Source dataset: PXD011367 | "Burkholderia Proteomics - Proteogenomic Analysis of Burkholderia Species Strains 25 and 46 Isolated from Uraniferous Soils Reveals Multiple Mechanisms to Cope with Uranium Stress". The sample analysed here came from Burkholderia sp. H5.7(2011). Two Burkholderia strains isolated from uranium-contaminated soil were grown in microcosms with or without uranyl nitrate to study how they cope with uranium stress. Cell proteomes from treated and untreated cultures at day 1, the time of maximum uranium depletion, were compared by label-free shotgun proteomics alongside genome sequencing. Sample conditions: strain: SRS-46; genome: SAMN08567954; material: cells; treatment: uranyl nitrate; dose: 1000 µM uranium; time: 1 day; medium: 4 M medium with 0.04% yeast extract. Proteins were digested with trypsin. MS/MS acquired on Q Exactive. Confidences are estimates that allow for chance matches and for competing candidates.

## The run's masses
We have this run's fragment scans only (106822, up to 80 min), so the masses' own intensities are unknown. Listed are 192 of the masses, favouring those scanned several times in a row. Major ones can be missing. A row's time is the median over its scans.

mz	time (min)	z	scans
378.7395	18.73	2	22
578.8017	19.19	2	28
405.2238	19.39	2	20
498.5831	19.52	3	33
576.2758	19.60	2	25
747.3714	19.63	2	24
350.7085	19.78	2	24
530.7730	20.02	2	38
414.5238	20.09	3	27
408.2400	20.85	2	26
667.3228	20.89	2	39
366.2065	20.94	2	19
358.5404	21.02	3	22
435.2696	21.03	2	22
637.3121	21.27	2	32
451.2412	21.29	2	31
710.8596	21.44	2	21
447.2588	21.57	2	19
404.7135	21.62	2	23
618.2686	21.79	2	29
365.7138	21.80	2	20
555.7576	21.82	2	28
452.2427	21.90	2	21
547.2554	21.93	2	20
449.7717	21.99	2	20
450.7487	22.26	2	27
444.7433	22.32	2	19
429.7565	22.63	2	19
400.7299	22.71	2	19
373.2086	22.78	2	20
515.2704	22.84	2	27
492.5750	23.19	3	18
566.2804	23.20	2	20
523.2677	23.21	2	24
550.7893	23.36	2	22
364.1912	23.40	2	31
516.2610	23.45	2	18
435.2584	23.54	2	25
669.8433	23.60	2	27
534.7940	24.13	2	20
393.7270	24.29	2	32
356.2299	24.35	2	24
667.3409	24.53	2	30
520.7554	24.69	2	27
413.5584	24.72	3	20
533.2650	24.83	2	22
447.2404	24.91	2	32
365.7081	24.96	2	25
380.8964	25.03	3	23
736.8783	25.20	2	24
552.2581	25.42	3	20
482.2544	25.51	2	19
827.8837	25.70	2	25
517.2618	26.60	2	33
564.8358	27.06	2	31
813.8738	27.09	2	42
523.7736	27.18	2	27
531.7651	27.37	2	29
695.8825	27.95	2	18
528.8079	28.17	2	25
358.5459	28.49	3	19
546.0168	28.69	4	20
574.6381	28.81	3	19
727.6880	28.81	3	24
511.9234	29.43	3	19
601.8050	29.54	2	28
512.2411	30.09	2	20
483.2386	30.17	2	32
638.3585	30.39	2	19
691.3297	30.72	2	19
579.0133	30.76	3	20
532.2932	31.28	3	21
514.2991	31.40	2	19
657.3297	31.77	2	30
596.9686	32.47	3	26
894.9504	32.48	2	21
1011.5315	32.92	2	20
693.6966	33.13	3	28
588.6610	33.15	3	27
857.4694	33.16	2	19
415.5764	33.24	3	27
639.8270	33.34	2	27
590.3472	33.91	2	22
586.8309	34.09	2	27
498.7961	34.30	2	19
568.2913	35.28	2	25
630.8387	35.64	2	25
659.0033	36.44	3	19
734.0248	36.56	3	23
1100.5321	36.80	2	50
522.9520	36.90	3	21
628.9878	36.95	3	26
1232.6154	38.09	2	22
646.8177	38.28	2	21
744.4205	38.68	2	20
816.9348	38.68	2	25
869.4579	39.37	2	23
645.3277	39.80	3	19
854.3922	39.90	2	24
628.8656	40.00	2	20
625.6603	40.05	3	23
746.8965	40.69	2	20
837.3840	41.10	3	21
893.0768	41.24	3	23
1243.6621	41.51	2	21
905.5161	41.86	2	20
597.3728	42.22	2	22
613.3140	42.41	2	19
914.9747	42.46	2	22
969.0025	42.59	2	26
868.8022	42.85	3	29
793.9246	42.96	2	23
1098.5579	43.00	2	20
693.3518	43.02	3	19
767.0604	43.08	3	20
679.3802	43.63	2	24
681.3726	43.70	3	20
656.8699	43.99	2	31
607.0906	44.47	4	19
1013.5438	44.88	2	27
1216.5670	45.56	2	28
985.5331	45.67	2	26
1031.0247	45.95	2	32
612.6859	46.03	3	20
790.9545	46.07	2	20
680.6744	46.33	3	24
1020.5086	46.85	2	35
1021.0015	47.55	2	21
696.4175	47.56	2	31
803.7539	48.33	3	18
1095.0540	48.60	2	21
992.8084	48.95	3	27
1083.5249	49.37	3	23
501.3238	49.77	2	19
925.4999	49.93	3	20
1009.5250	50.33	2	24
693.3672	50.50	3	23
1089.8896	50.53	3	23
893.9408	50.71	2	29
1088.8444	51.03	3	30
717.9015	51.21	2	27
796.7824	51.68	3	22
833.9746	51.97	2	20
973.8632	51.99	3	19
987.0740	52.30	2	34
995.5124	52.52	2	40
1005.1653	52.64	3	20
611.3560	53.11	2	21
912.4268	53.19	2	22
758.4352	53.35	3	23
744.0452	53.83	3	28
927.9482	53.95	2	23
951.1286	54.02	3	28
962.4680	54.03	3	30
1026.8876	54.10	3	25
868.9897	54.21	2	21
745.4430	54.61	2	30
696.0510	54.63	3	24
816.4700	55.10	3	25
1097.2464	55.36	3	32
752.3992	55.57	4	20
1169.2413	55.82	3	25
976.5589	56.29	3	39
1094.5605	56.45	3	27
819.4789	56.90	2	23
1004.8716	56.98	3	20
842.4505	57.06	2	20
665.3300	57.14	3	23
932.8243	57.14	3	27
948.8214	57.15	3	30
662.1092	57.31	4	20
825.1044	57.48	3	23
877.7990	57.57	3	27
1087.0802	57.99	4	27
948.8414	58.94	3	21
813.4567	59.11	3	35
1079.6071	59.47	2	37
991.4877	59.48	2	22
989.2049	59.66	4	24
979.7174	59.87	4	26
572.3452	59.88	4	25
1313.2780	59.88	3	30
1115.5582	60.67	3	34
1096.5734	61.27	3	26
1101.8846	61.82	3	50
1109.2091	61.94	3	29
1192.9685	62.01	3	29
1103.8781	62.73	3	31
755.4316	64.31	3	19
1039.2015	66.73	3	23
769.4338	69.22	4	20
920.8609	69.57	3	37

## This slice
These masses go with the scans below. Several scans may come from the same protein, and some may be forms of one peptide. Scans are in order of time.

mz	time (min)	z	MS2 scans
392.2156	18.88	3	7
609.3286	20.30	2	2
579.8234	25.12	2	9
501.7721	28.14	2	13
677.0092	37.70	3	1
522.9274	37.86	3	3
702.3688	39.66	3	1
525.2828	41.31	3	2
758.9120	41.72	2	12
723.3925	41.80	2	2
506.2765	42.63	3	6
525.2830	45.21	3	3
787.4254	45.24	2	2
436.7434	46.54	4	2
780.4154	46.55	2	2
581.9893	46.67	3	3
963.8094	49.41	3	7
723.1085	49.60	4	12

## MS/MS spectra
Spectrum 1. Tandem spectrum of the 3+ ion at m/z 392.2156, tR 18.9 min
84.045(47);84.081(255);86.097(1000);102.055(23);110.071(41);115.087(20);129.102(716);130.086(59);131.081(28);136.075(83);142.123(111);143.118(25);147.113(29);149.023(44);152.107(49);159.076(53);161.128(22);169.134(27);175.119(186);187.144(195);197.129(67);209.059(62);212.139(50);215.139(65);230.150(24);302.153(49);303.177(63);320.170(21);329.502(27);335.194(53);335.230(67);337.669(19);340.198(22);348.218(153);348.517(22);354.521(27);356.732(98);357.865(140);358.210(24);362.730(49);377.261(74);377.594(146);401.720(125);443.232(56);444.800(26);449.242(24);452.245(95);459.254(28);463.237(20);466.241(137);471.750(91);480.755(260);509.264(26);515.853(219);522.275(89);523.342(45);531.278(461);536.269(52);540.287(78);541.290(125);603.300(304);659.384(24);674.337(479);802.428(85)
Peptide call: LTGTKAHYQR
Certainty: 99%
Other contenders: n/a
Fragment ions: 84.045 = imm(Q-NH3); 84.081 = imm(K-NH3); 86.097 = imm(L/I); 110.071 = imm(H); 131.081 = int. TG-CO; 136.075 = imm(Y); 159.076 = int. TG; 175.119 = y1; 187.144 = a2; 197.129 = b2-H2O; 212.139 = int. TK-H2O; 215.139 = b2; 230.150 = int. TK; 302.153 = y4 2+; 303.177 = y2; 337.669 = y5 2+; 354.521 = y9 3+; 358.210 = int. GTKA; 401.720 = y6 2+; 452.245 = y7 2+; 466.241 = y3; 471.750 = y8-H2O 2+; 480.755 = y8 2+; 522.275 = y9-H2O 2+; 531.278 = y9 2+; 603.300 = y4; 674.337 = y5; 802.428 = y6

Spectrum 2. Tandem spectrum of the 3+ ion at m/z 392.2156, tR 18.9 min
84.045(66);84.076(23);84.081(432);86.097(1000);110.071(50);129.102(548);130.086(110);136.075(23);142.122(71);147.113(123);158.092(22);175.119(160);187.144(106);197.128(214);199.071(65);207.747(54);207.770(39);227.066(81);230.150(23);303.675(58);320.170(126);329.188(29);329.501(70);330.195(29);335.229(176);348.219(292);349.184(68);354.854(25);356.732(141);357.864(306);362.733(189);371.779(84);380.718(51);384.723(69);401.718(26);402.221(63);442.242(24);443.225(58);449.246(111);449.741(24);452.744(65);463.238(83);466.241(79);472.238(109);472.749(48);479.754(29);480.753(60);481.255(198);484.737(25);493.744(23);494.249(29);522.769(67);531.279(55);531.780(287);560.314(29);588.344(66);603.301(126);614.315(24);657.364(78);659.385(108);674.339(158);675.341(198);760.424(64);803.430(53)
Same precursor as scan 1 and at about the same time. The peaks in common include scan 1's y1, y3, y4, y5, y6 2+, y8 2+ and y9 2+.
Peptide call: LTGTKAHYQR
Certainty: 99%
Other contenders: n/a
Fragment ions: 84.045 = imm(Q-NH3); 84.081 = imm(K-NH3); 86.097 = imm(L/I); 110.071 = imm(H); 136.075 = imm(Y); 158.092 = y1-NH3; 175.119 = y1; 187.144 = a2; 197.128 = b2-H2O; 401.718 = y6 2+; 466.241 = y3; 472.238 = y8-NH3 2+; 480.753 = y8 2+; 522.769 = y9-NH3 2+; 531.279 = y9 2+; 603.301 = y4; 674.339 = y5

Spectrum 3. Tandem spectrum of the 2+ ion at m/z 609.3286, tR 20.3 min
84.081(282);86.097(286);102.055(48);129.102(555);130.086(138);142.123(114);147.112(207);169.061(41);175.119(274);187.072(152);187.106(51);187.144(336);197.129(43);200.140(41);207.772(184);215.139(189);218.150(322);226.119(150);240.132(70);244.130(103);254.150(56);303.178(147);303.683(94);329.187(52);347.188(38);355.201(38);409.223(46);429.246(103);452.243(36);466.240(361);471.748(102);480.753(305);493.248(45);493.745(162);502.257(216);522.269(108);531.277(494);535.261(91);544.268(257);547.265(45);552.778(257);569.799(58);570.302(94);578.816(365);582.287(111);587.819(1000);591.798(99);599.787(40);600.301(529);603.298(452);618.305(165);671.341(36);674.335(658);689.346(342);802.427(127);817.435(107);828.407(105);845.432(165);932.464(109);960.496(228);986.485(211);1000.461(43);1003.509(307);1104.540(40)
Against scan 1, this peptide measures about 43.02 Da heavier. Recurring here: that scan's b2, y1, y2, y3, y4 and y5. Moved by the same mass, divided by the ion's charge: scan 1's y6 to 845.432, y8 2+ to 502.257, y9 2+ to 552.778.
Peptide call: LTGTK(carb)AHYQR
Certainty: 90%
Other contenders: n/a
Fragment ions: 86.097 = imm(L/I); 175.119 = y1; 187.144 = a2; 197.129 = b2-H2O; 215.139 = b2; 254.150 = b3-H2O; 303.178 = y2; 355.201 = b4-H2O; 466.240 = y3; 493.248 = y8-H2O 2+; 493.745 = y8-NH3 2+; 502.257 = y8 2+; 522.269 = b9 2+; 544.268 = y9-NH3 2+; 552.778 = y9 2+; 603.298 = y4; 674.335 = y5; 828.407 = y6-NH3; 845.432 = y6; 986.485 = y8-NH3; 1003.509 = y8; 1104.540 = y9

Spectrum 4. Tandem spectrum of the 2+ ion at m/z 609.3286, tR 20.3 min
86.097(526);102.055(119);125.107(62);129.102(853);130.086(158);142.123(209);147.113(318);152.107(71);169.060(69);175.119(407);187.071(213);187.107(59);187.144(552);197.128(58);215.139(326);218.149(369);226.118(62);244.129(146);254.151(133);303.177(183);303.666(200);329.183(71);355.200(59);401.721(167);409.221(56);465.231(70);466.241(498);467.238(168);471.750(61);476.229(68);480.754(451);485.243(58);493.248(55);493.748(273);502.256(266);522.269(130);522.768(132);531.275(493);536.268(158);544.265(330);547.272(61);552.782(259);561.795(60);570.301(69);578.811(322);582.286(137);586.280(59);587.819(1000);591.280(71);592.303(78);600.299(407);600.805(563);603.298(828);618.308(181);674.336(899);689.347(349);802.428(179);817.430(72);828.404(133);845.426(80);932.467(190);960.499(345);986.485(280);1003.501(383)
Same neutral mass and time as scan 3, whose y2, y3, y4, y5, y6, y8, y8 2+ and y9 2+ recur. So it is probably the same peptide, though this scan can't settle it alone.
Peptide call: no confident match

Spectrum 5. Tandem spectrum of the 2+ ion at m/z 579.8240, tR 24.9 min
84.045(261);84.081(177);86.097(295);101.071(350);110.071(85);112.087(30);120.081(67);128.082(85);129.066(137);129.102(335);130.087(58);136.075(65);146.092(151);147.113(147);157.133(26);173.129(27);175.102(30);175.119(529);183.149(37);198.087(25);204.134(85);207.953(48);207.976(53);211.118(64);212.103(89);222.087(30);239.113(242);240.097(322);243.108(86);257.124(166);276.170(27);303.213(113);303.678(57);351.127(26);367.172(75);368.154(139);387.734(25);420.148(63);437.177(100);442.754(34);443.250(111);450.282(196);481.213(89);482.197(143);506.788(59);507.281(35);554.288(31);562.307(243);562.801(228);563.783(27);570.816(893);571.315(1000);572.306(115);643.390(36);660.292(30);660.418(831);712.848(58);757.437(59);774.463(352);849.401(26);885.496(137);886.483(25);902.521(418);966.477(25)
Peptide call: QQQNPLFKR
Certainty: 99%
Other contenders: n/a
Fragment ions: 84.045 = imm(Q-NH3); 84.081 = imm(K-NH3); 86.097 = imm(L/I); 101.071 = a1; 112.087 = imm(R-NH3); 120.081 = imm(F); 175.119 = y1; 212.103 = int. NP; 239.113 = b2-H2O; 240.097 = b2-NH3; 243.108 = int. QN; 257.124 = b2; 276.170 = int. FK; 303.213 = y2; 367.172 = b3-H2O; 368.154 = b3-NH3; 387.734 = y6 2+; 443.250 = y7-NH3 2+; 450.282 = y3; 481.213 = b4-H2O; 482.197 = b4-NH3; 507.281 = y8-NH3 2+; 570.816 = prec-H2O 2+; 571.315 = prec-H2O 2+ iso1; 643.390 = y5-NH3; 660.418 = y5; 757.437 = y6-NH3; 774.463 = y6; 885.496 = y7-NH3; 902.521 = y7

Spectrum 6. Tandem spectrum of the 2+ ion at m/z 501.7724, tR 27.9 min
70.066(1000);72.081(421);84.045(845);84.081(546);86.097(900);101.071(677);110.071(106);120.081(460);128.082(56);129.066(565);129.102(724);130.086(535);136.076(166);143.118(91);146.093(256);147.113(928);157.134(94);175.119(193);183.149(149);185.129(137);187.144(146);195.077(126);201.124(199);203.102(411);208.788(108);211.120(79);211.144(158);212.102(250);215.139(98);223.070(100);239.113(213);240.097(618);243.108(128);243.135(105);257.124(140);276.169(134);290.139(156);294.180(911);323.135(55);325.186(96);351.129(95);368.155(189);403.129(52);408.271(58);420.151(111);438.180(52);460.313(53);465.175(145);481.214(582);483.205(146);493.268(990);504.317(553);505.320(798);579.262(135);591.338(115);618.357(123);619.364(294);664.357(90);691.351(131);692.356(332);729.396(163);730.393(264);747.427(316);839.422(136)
Compared with scan 5, this peptide measures about 156.10 Da lighter. Recurring here: scan 5's b2. Shifted by that mass: that scan's y2 to 147.113 (y1 here), y3 to 294.180 (y2 here), y5 to 504.317 (y4 here), y6 to 618.357 (y5 here).
Peptide call: QQQNPLFK
Certainty: 99%
Other contenders: n/a
Fragment ions: 70.066 = imm(P); 84.045 = imm(Q-NH3); 84.081 = imm(K-NH3); 86.097 = imm(L/I); 101.071 = a1; 120.081 = imm(F); 129.102 = y1-H2O; 130.086 = y1-NH3; 147.113 = y1; 183.149 = int. PL-CO; 211.144 = int. PL; 212.102 = int. NP; 239.113 = b2-H2O; 240.097 = b2-NH3; 243.108 = int. QN; 257.124 = b2; 276.169 = y2-H2O; 294.180 = y2; 325.186 = int. NPL; 368.155 = b3-NH3; 481.214 = b4-H2O; 504.317 = y4; 618.357 = y5; 691.351 = b6-H2O; 729.396 = y6-NH3

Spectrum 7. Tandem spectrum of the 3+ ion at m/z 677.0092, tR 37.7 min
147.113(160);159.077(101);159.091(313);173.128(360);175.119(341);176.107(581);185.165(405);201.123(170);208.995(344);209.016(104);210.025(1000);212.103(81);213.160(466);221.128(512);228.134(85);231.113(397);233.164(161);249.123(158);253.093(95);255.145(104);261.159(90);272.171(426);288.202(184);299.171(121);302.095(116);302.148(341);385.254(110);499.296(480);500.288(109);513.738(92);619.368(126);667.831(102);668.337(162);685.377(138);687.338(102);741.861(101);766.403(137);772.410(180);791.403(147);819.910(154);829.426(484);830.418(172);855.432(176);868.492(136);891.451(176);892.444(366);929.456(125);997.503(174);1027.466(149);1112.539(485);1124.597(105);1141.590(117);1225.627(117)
Peptide call: FTAAGVEQIDYKDTETLK
Certainty: 99%
Other contenders: n/a
Fragment ions: 147.113 = y1; 221.128 = a2; 228.134 = int. AGV; 231.113 = b2-H2O; 249.123 = b2; 299.171 = int. AAGV; 302.148 = b3-H2O; 668.337 = y11-H2O 2+; 741.861 = y12 2+; 791.403 = y13 2+; 819.910 = y14 2+; 855.432 = y15 2+; 1112.539 = y9; 1225.627 = y10

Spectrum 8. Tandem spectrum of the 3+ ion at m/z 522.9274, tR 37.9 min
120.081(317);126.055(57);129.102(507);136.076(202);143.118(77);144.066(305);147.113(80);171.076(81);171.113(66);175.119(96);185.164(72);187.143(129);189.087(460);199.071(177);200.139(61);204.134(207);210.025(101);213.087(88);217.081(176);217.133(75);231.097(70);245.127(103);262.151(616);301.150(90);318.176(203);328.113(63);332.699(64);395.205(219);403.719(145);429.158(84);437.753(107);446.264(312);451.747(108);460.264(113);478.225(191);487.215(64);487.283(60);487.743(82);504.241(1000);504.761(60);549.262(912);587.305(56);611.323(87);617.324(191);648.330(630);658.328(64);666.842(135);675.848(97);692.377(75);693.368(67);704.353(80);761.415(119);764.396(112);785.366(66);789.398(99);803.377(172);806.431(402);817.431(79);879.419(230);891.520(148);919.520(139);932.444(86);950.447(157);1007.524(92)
Peptide call: DTETLKDFIGENGK
Certainty: 99%
Other contenders: n/a
Fragment ions: 120.081 = imm(F); 129.102 = y1-H2O; 147.113 = y1; 189.087 = a2; 199.071 = b2-H2O; 204.134 = y2; 217.081 = b2; 301.150 = y3-NH3; 318.176 = y3; 328.113 = b3-H2O; 429.158 = b4-H2O; 487.215 = y5-NH3; 504.241 = y5; 611.323 = y11 2+; 617.324 = y6; 666.842 = y12-H2O 2+; 675.848 = y12 2+; 764.396 = y7; 785.366 = b7-H2O; 803.377 = b7; 879.419 = y8; 950.447 = b8
Likely co-fragmented peptide: KRPFYNIVATDSR (3+, m/z 522.95): 175.119 = y1; 262.151 = y2; 478.225 = y4; 549.262 = y5; 648.330 = y6; 761.415 = y7; 806.431 = b6

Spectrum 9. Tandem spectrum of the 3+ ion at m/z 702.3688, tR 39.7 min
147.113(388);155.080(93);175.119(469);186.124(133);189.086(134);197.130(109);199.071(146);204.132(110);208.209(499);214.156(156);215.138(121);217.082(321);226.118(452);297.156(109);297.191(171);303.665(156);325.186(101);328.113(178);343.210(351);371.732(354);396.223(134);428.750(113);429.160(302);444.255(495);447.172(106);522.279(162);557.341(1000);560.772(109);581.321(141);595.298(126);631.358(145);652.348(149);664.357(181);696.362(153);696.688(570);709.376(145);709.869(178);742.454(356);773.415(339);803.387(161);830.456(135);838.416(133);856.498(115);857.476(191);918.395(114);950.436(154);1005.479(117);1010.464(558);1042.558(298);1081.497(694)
Compared with scan 8, this peptide measures about 538.32 Da heavier. The peaks in common include that scan's b2, b7 and b8. Moved by the same mass: that scan's y2 to 742.454 (y7 here), y3 to 856.498 (y8 here), y5 to 1042.558 (y10 here).
Peptide call: DTETLKDFIGENGKITPAR
Certainty: 99%
Other contenders: n/a
Fragment ions: 175.119 = y1; 186.124 = int. GK; 189.086 = a2; 197.130 = int. TL-H2O; 199.071 = b2-H2O; 215.138 = int. TL; 217.082 = b2; 328.113 = b3-H2O; 343.210 = y3; 371.732 = y7 2+; 428.750 = y8 2+; 429.160 = b4-H2O; 444.255 = y4; 447.172 = b4; 557.341 = y5; 560.772 = b10 2+; 696.362 = prec-H2O 3+; 696.688 = prec-NH3 3+; 709.376 = y13 2+; 742.454 = y7; 773.415 = y14 2+; 803.387 = b7; 856.498 = y8; 950.436 = b8; 1042.558 = y10

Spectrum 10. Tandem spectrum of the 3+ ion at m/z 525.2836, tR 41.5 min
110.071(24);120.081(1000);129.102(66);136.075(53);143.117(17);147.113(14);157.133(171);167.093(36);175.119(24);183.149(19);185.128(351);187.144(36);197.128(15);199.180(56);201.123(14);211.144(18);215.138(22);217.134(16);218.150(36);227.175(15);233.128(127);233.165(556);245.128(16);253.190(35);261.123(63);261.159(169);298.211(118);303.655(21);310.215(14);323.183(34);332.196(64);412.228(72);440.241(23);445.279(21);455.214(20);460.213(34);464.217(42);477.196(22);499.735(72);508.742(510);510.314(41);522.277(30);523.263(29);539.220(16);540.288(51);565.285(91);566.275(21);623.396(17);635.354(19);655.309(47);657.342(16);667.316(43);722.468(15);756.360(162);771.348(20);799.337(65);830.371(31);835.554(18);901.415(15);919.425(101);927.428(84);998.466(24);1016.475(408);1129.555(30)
Peptide call: FLALLPYTDQH(cam)KA
Certainty: 75%
Other contenders: n/a
Fragment ions: 110.071 = imm(H); 120.081 = imm(F); 136.075 = imm(Y); 157.133 = int. LA-CO; 183.149 = int. LP-CO; 185.128 = int. LA; 199.180 = int. LL-CO; 201.123 = y2-NH3; 211.144 = int. LP; 218.150 = y2; 227.175 = int. LL; 233.128 = int. PY-CO; 233.165 = a2; 261.123 = int. PY; 261.159 = b2; 298.211 = int. LAL; 323.183 = int. H(cam)K; 332.196 = b3; 412.228 = y3; 445.279 = b4; 460.213 = y7 2+; 477.196 = int. PYTD; 499.735 = y8-H2O 2+; 508.742 = y8 2+; 522.277 = y4-H2O; 523.263 = y4-NH3; 539.220 = int. TDQH(cam); 540.288 = y4; 565.285 = y9 2+; 655.309 = y5; 657.342 = y11 2+; 756.360 = y6; 799.337 = int. PYTDQH(cam); 901.415 = y7-H2O; 919.425 = y7; 998.466 = y8-H2O; 1016.475 = y8; 1129.555 = y9

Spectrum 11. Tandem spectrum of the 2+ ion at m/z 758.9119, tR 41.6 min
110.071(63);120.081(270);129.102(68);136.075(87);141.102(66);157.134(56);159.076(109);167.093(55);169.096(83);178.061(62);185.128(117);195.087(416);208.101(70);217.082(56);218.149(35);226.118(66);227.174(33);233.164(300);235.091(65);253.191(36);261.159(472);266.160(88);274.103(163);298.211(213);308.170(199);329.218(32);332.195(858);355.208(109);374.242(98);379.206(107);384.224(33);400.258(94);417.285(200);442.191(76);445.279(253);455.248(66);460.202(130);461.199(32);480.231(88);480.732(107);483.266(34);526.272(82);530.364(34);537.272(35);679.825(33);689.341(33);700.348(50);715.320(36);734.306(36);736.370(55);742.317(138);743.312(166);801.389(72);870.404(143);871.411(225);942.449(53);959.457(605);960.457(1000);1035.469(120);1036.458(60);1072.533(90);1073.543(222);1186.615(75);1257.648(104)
Peptide call: FLALLPYTDQHKA
Certainty: 99%
Other contenders: n/a
Fragment ions: 110.071 = imm(H); 120.081 = imm(F); 136.075 = imm(Y); 218.149 = y2; 233.164 = a2; 261.159 = b2; 298.211 = int. LAL; 332.195 = b3; 355.208 = y3; 417.285 = a4; 445.279 = b4; 480.231 = y8 2+; 480.732 = y8 2+ iso1; 483.266 = y4; 742.317 = int. PYTDQH; 959.457 = y8; 1072.533 = y9

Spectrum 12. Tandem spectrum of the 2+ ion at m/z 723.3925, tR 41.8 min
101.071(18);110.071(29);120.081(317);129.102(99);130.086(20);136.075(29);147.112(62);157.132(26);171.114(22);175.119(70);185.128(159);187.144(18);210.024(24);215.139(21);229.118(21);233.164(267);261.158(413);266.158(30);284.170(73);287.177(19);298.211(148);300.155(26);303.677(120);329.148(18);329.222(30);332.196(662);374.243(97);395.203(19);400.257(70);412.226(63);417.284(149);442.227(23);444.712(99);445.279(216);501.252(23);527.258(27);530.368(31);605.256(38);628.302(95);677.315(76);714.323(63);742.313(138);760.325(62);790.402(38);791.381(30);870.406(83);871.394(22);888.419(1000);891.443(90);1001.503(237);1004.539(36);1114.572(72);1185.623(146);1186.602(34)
Relative to scan 11, this peptide measures about 71.04 Da lighter. Shared peaks include scan 11's b2, b3 and b4. Moved by the same mass, divided by the ion's charge: scan 11's y2 to 147.112 (y1 here), y3 to 284.170 (y2 here), y4 to 412.226 (y3 here), y8 to 888.419 (y7 here), y8 2+ to 444.712 (y7 2+ here).
Peptide call: FLALLPYTDQHK
Certainty: 99%
Other contenders: n/a
Fragment ions: 101.071 = imm(Q); 110.071 = imm(H); 120.081 = imm(F); 129.102 = y1-H2O; 130.086 = y1-NH3; 136.075 = imm(Y); 147.112 = y1; 157.132 = int. LA-CO; 185.128 = int. LA; 233.164 = a2; 261.158 = b2; 266.158 = y2-H2O; 284.170 = y2; 298.211 = int. LAL; 332.196 = b3; 395.203 = y3-NH3; 412.226 = y3; 417.284 = a4; 444.712 = y7 2+; 445.279 = b4; 501.252 = y8 2+; 527.258 = y4; 605.256 = int. PYTDQ; 628.302 = y5; 742.313 = int. PYTDQH; 870.406 = y7-H2O; 871.394 = y7-NH3; 888.419 = y7; 1001.503 = y8; 1114.572 = y9; 1185.623 = y10

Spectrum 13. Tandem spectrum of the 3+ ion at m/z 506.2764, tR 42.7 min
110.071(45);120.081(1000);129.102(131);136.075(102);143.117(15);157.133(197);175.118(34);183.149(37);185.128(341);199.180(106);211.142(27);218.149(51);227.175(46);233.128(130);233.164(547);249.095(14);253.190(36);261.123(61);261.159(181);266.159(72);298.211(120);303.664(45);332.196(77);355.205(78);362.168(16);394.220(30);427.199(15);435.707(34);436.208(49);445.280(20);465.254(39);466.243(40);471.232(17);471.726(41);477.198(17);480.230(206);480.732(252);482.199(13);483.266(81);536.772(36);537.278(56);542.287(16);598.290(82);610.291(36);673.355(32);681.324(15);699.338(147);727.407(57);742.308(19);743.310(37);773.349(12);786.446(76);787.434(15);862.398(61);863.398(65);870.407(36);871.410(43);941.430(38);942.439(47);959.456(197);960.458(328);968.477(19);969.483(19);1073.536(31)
The same neutral mass as scan 11, at another charge. Recurring here: scan 11's b2, b3, b4, y2, y3, y4, y8 and y8 2+.
Peptide call: FLALLPYTDQHKA
Certainty: 99%
Other contenders: n/a
Fragment ions: 110.071 = imm(H); 120.081 = imm(F); 136.075 = imm(Y); 157.133 = int. LA-CO; 183.149 = int. LP-CO; 185.128 = int. LA; 199.180 = int. LL-CO; 211.142 = int. LP; 218.149 = y2; 227.175 = int. LL; 233.128 = int. PY-CO; 233.164 = a2; 261.123 = int. PY; 261.159 = b2; 266.159 = int. HK; 298.211 = int. LAL; 332.196 = b3; 355.205 = y3; 362.168 = int. PYT; 394.220 = int. QHK; 445.280 = b4; 465.254 = y4-H2O; 466.243 = y4-NH3; 471.232 = y8-H2O 2+; 477.198 = int. PYTD; 480.230 = y8 2+; 482.199 = int. TDQH; 483.266 = y4; 536.772 = y9 2+; 598.290 = y5; 681.324 = y6-H2O; 699.338 = y6; 742.308 = int. PYTDQH; 862.398 = y7; 863.398 = y7 iso1; 959.456 = y8

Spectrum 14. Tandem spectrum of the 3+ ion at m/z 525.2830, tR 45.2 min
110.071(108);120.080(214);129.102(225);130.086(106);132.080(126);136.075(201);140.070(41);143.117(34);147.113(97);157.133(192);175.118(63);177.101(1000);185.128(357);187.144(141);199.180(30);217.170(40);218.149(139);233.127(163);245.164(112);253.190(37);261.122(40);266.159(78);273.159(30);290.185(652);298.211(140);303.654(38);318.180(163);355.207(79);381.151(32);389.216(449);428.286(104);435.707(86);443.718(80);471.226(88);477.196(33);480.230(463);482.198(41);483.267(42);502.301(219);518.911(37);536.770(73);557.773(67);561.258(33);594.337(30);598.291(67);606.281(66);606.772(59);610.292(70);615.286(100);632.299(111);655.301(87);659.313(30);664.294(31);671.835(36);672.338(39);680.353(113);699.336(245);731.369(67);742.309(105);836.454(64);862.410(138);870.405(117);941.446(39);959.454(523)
Against scan 11, this peptide measures about 57.02 Da heavier. Recurring here: scan 11's y2, y3, y4, y8 and y8 2+. Moved by the same mass: that scan's b2 to 318.180, b3 to 389.216, b4 to 502.301.
Peptide call: (cam)-FLALLPYTDQHKA
Certainty: 75%
Other contenders: n/a
Fragment ions: 110.071 = imm(H); 120.080 = imm(F); 136.075 = imm(Y); 157.133 = int. LA-CO; 177.101 = a1; 185.128 = int. LA; 218.149 = y2; 233.127 = int. PY-CO; 261.122 = int. PY; 266.159 = int. HK; 290.185 = a2; 298.211 = int. LAL; 318.180 = b2; 355.207 = y3; 381.151 = int. DQH; 389.216 = b3; 471.226 = y8-H2O 2+; 477.196 = int. PYTD; 480.230 = y8 2+; 482.198 = int. TDQH; 483.267 = y4; 502.301 = b4; 536.770 = y9 2+; 598.291 = y5; 699.336 = y6; 742.309 = int. PYTDQH; 862.410 = y7; 941.446 = y8-H2O; 959.454 = y8

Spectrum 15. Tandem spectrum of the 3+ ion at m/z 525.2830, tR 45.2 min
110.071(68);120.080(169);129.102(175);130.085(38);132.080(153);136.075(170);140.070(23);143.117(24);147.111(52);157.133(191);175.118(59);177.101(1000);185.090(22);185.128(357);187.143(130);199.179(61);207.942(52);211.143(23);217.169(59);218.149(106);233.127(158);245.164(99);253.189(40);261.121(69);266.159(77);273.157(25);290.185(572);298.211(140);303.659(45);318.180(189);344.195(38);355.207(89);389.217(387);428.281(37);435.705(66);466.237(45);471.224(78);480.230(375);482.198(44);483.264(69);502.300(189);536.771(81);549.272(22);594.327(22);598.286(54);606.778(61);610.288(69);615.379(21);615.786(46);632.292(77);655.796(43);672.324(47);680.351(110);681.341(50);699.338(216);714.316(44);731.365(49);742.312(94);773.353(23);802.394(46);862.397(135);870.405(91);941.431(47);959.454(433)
Against scan 11, this peptide measures about 57.02 Da heavier. Recurring here: scan 11's y2, y3, y4, y8 and y8 2+. Shifted by that mass: scan 11's b2 to 318.180, b3 to 389.217, b4 to 502.300.
Peptide call: (cam)-FLALLPYTDQHKA
Certainty: 70%
Other contenders: n/a
Fragment ions: 110.071 = imm(H); 120.080 = imm(F); 136.075 = imm(Y); 157.133 = int. LA-CO; 177.101 = a1; 185.128 = int. LA; 211.143 = int. LP; 218.149 = y2; 233.127 = int. PY-CO; 261.121 = int. PY; 266.159 = int. HK; 290.185 = a2; 298.211 = int. LAL; 318.180 = b2; 355.207 = y3; 389.217 = b3; 466.237 = y4-NH3; 471.224 = y8-H2O 2+; 480.230 = y8 2+; 482.198 = int. TDQH; 483.264 = y4; 502.300 = b4; 536.771 = y9 2+; 598.286 = y5; 615.379 = b5; 699.338 = y6; 742.312 = int. PYTDQH; 862.397 = y7; 959.454 = y8

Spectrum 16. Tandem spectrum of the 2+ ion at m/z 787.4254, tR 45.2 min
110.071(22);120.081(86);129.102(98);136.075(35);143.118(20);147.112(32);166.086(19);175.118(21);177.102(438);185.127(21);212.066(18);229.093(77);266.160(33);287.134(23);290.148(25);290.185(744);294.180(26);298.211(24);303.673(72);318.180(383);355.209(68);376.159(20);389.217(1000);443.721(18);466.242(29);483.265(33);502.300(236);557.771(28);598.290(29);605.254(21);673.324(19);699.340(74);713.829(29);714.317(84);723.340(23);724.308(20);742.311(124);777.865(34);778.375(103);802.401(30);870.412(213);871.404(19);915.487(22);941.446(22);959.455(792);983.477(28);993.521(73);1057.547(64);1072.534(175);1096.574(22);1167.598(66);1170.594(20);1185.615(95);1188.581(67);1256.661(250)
Relative to scan 11, the neutral mass is about 57.03 Da heavier. Shared peaks include scan 11's y3, y4, y8 and y9. Shifted by that mass: that scan's b2 to 318.180, b3 to 389.217, b4 to 502.300.
Peptide call: (cam)-FLALLPYTDQHKA
Certainty: 70%
Other contenders: n/a
Fragment ions: 110.071 = imm(H); 120.081 = imm(F); 136.075 = imm(Y); 177.102 = a1; 185.127 = int. LA; 266.160 = int. HK; 290.185 = a2; 298.211 = int. LAL; 318.180 = b2; 355.209 = y3; 389.217 = b3; 466.242 = y4-NH3; 483.265 = y4; 502.300 = b4; 598.290 = y5; 605.254 = int. PYTDQ; 699.340 = y6; 742.311 = int. PYTDQH; 941.446 = y8-H2O; 959.455 = y8; 1072.534 = y9; 1185.615 = y10; 1256.661 = y11

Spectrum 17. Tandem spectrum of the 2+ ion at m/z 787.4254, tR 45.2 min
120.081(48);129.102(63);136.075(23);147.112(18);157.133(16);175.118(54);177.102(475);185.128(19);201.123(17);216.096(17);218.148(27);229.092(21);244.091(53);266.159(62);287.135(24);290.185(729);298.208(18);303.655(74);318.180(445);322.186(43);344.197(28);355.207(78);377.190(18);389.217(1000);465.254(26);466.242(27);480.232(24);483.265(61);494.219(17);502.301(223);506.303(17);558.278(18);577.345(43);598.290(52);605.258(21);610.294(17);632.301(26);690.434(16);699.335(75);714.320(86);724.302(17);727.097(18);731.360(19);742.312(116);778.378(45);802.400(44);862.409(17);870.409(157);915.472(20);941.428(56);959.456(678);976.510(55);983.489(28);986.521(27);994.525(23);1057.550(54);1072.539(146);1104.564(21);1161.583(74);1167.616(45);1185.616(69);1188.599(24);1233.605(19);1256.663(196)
Relative to scan 11, the neutral mass is about 57.03 Da heavier. The peaks in common include that scan's y2, y3, y4, y8, y8 2+ and y9. Shifted by that mass: scan 11's b2 to 318.180, b3 to 389.217, b4 to 502.301.
Peptide call: (cam)-FLALLPYTDQHKA
Certainty: 75%
Other contenders: n/a
Fragment ions: 120.081 = imm(F); 136.075 = imm(Y); 157.133 = int. LA-CO; 177.102 = a1; 185.128 = int. LA; 201.123 = y2-NH3; 216.096 = int. DQ-CO; 218.148 = y2; 244.091 = int. DQ; 266.159 = int. HK; 290.185 = a2; 318.180 = b2; 355.207 = y3; 389.217 = b3; 465.254 = y4-H2O; 466.242 = y4-NH3; 480.232 = y8 2+; 483.265 = y4; 502.301 = b4; 598.290 = y5; 605.258 = int. PYTDQ; 699.335 = y6; 742.312 = int. PYTDQH; 862.409 = y7; 959.456 = y8; 1072.539 = y9; 1167.616 = y10-H2O; 1185.616 = y10; 1256.663 = y11

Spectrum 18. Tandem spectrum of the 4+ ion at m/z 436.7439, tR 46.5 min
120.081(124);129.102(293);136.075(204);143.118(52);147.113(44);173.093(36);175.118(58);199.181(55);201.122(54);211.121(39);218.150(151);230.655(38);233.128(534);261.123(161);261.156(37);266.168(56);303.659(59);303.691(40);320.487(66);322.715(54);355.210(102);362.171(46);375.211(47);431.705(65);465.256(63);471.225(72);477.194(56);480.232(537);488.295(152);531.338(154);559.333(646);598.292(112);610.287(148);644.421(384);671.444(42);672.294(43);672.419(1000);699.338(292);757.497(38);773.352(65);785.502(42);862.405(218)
Relative to scan 11, this peptide measures about 227.14 Da heavier. The peaks in common include scan 11's y2, y3 and y8 2+. Moved by the same mass: that scan's b2 to 488.295 (b4 here), b3 to 559.333 (b5 here), b4 to 672.419 (b6 here).
Peptide call: ARFLALLPYTDQHKA
Certainty: 99%
Other contenders: n/a
Fragment ions: 120.081 = imm(F); 136.075 = imm(Y); 201.122 = y2-NH3; 211.121 = b2-NH3; 218.150 = y2; 233.128 = int. PY-CO; 261.123 = int. PY; 320.487 = y8 3+; 355.210 = y3; 362.171 = int. PYT; 375.211 = b3; 431.705 = y7 2+; 465.256 = y4-H2O; 471.225 = y8-H2O 2+; 477.194 = int. PYTD; 480.232 = y8 2+; 488.295 = b4; 531.338 = a5; 559.333 = b5; 598.292 = y5; 644.421 = a6; 672.419 = b6; 699.338 = y6; 785.502 = b7; 862.405 = y7

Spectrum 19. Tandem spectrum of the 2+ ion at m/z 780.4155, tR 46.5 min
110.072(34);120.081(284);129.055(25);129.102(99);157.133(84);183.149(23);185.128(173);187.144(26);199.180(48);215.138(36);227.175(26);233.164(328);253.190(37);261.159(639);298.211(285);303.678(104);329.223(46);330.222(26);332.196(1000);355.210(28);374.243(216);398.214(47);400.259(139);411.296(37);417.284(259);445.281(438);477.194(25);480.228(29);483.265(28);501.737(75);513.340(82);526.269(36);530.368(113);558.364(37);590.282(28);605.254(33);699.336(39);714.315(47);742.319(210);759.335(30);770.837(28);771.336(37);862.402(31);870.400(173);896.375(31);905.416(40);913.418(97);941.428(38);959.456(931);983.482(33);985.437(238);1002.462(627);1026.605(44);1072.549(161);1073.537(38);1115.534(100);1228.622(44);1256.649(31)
Peptide call: unknown

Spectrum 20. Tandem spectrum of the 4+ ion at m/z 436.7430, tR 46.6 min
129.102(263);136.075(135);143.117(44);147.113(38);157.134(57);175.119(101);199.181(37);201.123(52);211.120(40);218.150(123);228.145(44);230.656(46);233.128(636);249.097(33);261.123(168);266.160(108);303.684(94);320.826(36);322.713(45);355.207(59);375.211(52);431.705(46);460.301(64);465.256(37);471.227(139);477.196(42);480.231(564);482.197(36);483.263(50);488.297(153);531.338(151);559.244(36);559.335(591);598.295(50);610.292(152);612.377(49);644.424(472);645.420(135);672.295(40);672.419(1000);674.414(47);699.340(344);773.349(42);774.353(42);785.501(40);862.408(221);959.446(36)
Same precursor as scan 18 and at about the same time. Shared peaks include scan 18's b7, y2, y3, y5, y6, y7, y7 2+ and y8 2+.
Peptide call: ARFLALLPYTDQHKA
Certainty: 99%
Other contenders: n/a
Fragment ions: 136.075 = imm(Y); 201.123 = y2-NH3; 211.120 = b2-NH3; 218.150 = y2; 228.145 = b2; 233.128 = int. PY-CO; 261.123 = int. PY; 266.160 = int. HK; 355.207 = y3; 375.211 = b3; 431.705 = y7 2+; 460.301 = a4; 465.256 = y4-H2O; 471.227 = y8-H2O 2+; 477.196 = int. PYTD; 480.231 = y8 2+; 482.197 = int. TDQH; 483.263 = y4; 488.297 = b4; 531.338 = a5; 559.335 = b5; 598.295 = y5; 644.424 = a6; 672.419 = b6; 699.340 = y6; 785.501 = b7; 862.408 = y7; 959.446 = y8

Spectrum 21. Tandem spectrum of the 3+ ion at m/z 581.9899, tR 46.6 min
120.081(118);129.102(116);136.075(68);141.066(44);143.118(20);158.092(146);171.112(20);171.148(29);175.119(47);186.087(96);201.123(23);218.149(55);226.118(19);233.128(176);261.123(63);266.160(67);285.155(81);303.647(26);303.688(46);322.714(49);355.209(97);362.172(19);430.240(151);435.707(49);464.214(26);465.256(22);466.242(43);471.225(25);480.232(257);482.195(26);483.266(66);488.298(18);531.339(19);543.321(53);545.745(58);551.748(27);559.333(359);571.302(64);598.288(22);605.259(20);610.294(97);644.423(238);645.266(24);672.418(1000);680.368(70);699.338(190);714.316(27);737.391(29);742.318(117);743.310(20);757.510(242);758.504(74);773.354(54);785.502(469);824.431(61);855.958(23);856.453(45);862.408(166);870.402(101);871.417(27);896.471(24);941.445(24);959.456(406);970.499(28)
Same neutral mass as scan 18, at another charge and at about the same time. The peaks in common include that scan's b6, b7, y2, y3, y5, y6, y7 and y8 2+.
Peptide call: ARFLALLPYTDQHKA
Certainty: 99%
Other contenders: n/a
Fragment ions: 120.081 = imm(F); 136.075 = imm(Y); 201.123 = y2-NH3; 218.149 = y2; 233.128 = int. PY-CO; 261.123 = int. PY; 266.160 = int. HK; 355.209 = y3; 362.172 = int. PYT; 465.256 = y4-H2O; 466.242 = y4-NH3; 471.225 = y8-H2O 2+; 480.232 = y8 2+; 482.195 = int. TDQH; 483.266 = y4; 488.298 = b4; 531.339 = a5; 559.333 = b5; 598.288 = y5; 605.259 = int. PYTDQ; 644.423 = a6; 672.418 = b6; 699.338 = y6; 742.318 = int. PYTDQH; 757.510 = a7; 785.502 = b7; 862.408 = y7; 941.445 = y8-H2O; 959.456 = y8

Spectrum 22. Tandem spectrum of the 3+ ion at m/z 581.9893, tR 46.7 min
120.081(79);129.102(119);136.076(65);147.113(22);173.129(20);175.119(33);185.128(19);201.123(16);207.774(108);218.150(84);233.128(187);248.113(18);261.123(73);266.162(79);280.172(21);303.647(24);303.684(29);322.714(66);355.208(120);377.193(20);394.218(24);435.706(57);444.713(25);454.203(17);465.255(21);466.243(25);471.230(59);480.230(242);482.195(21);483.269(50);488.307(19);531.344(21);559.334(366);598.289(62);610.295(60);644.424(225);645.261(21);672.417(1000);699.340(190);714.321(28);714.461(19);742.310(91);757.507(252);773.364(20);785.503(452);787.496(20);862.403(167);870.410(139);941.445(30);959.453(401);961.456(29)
The same neutral mass as scan 18, in a different charge state and at about the same time. Recurring here: scan 18's b6, b7, y2, y3, y5, y6, y7 and y8 2+.
Peptide call: ARFLALLPYTDQHKA
Certainty: 99%
Other contenders: n/a
Fragment ions: 120.081 = imm(F); 136.076 = imm(Y); 185.128 = int. LA; 201.123 = y2-NH3; 218.150 = y2; 233.128 = int. PY-CO; 261.123 = int. PY; 266.162 = int. HK; 280.172 = b5 2+; 355.208 = y3; 394.218 = int. QHK; 465.255 = y4-H2O; 466.243 = y4-NH3; 471.230 = y8-H2O 2+; 480.230 = y8 2+; 482.195 = int. TDQH; 483.269 = y4; 559.334 = b5; 598.289 = y5; 644.424 = a6; 672.417 = b6; 699.340 = y6; 742.310 = int. PYTDQH; 757.507 = a7; 785.503 = b7; 862.403 = y7; 941.445 = y8-H2O; 959.453 = y8

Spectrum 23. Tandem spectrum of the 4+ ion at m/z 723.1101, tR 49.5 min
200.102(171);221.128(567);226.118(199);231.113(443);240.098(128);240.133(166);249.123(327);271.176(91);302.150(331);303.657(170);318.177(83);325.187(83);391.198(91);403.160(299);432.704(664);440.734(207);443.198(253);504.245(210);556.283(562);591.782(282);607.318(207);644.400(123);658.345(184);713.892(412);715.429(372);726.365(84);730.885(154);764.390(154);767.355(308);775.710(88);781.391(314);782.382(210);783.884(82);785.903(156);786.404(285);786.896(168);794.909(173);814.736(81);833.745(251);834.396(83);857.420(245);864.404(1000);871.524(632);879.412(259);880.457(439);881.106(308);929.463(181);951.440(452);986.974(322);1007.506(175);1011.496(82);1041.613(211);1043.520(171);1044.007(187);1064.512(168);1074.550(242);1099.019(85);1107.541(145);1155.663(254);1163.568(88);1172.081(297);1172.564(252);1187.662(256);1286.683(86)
Relative to scan 7, this peptide measures about 860.41 Da heavier. Recurring here: that scan's b2. Moved by the same mass, divided by the ion's charge: that scan's y1 to 1007.506 (y9 here), y12 2+ to 1172.081 (y20 2+ here).
Peptide call: FTAAGVEQIDYKDTETLKDFIGENGK
Certainty: 99%
Other contenders: n/a
Fragment ions: 200.102 = int. AAG; 221.128 = a2; 231.113 = b2-H2O; 249.123 = b2; 302.150 = b3-H2O; 318.177 = y3; 391.198 = b4; 504.245 = y5; 726.365 = y13 2+; 764.390 = y7; 783.884 = y14 2+; 814.736 = y21 3+; 833.745 = y22 3+; 857.420 = y23 3+; 879.412 = y8; 881.106 = y24 3+; 929.463 = y16 2+; 986.974 = y17 2+; 1007.506 = y9; 1043.520 = y18 2+; 1099.019 = y19-NH3 2+; 1107.541 = y19 2+; 1163.568 = y20-NH3 2+; 1172.081 = y20 2+
Likely co-fragmented peptide: GRNDIPQVMNGLGVAIVSTPK (3+, m/z 722.73): 443.198 = b4; 556.283 = b5; 644.400 = y6; 715.429 = y7; 781.391 = b7; 871.524 = y9; 880.457 = b8; 1011.496 = b9; 1155.663 = y12

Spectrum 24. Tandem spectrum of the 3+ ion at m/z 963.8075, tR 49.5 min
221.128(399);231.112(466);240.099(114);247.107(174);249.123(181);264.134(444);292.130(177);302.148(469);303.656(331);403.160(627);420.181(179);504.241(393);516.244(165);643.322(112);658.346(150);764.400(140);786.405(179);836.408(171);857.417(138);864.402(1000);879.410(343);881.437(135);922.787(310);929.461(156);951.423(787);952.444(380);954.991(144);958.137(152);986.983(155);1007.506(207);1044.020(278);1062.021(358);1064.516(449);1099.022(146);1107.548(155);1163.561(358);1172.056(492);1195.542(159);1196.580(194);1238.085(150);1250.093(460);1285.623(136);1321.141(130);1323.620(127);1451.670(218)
Same neutral mass as scan 23, in a different charge state and at about the same time. Shared peaks include that scan's y7, y8, y9, y16 2+, y17 2+, y19 2+, y20 2+ and y23 3+.
Peptide call: FTAAGVEQIDYKDTETLKDFIGENGK
Certainty: 90%
Other contenders: n/a
Fragment ions: 221.128 = a2; 231.112 = b2-H2O; 249.123 = b2; 302.148 = b3-H2O; 504.241 = y5; 764.400 = y7; 857.417 = y23 3+; 879.410 = y8; 929.461 = y16 2+; 958.137 = prec-NH3 3+; 986.983 = y17 2+; 1007.506 = y9; 1099.022 = y19-NH3 2+; 1107.548 = y19 2+; 1163.561 = y20-NH3 2+; 1172.056 = y20 2+; 1195.542 = b11; 1250.093 = y22 2+; 1285.623 = y23 2+; 1321.141 = y24 2+; 1323.620 = b12

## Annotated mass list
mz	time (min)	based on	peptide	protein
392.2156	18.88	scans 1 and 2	LTGTKAHYQR	rpsR
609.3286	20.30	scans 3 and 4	LTGTK(carb)AHYQR	rpsR
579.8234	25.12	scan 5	QQQNPLFKR	rpsR
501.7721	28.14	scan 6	QQQNPLFK	rpsR
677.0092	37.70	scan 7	FTAAGVEQIDYKDTETLK	rpsR
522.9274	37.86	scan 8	DTETLKDFIGENGK	rpsR
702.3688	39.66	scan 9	DTETLKDFIGENGKITPAR	rpsR
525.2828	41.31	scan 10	FLALLPYTDQH(cam)KA (uncertain)	rpsR, if the peptide is right
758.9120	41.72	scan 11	FLALLPYTDQHKA	rpsR
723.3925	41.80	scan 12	FLALLPYTDQHK	rpsR
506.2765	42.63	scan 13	FLALLPYTDQHKA	rpsR
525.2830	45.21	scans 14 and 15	(cam)-FLALLPYTDQHKA (uncertain)	rpsR, if the peptide is right
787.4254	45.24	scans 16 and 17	(cam)-FLALLPYTDQHKA (uncertain)	rpsR, if the peptide is right
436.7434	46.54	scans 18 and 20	ARFLALLPYTDQHKA	rpsR
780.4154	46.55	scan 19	unknown	-
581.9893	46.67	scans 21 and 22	ARFLALLPYTDQHKA	rpsR
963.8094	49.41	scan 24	FTAAGVEQIDYKDTETLKDFIGENGK	rpsR
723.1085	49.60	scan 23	FTAAGVEQIDYKDTETLKDFIGENGK	rpsR

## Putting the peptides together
- Scans 1, 2, 3, 5, 6, 7, 8, 9, 11, 12, 13, 18, 20, 21, 22, 23 and 24: 10 peptides of Small ribosomal subunit protein bS18 (rpsR, A0A107FYM5, Burkholderia ubonensis). These scans cover residues 14-22, 28-68 and 77-91 of its 91 residues. Scans 10, 14, 15, 16 and 17 may belong here too.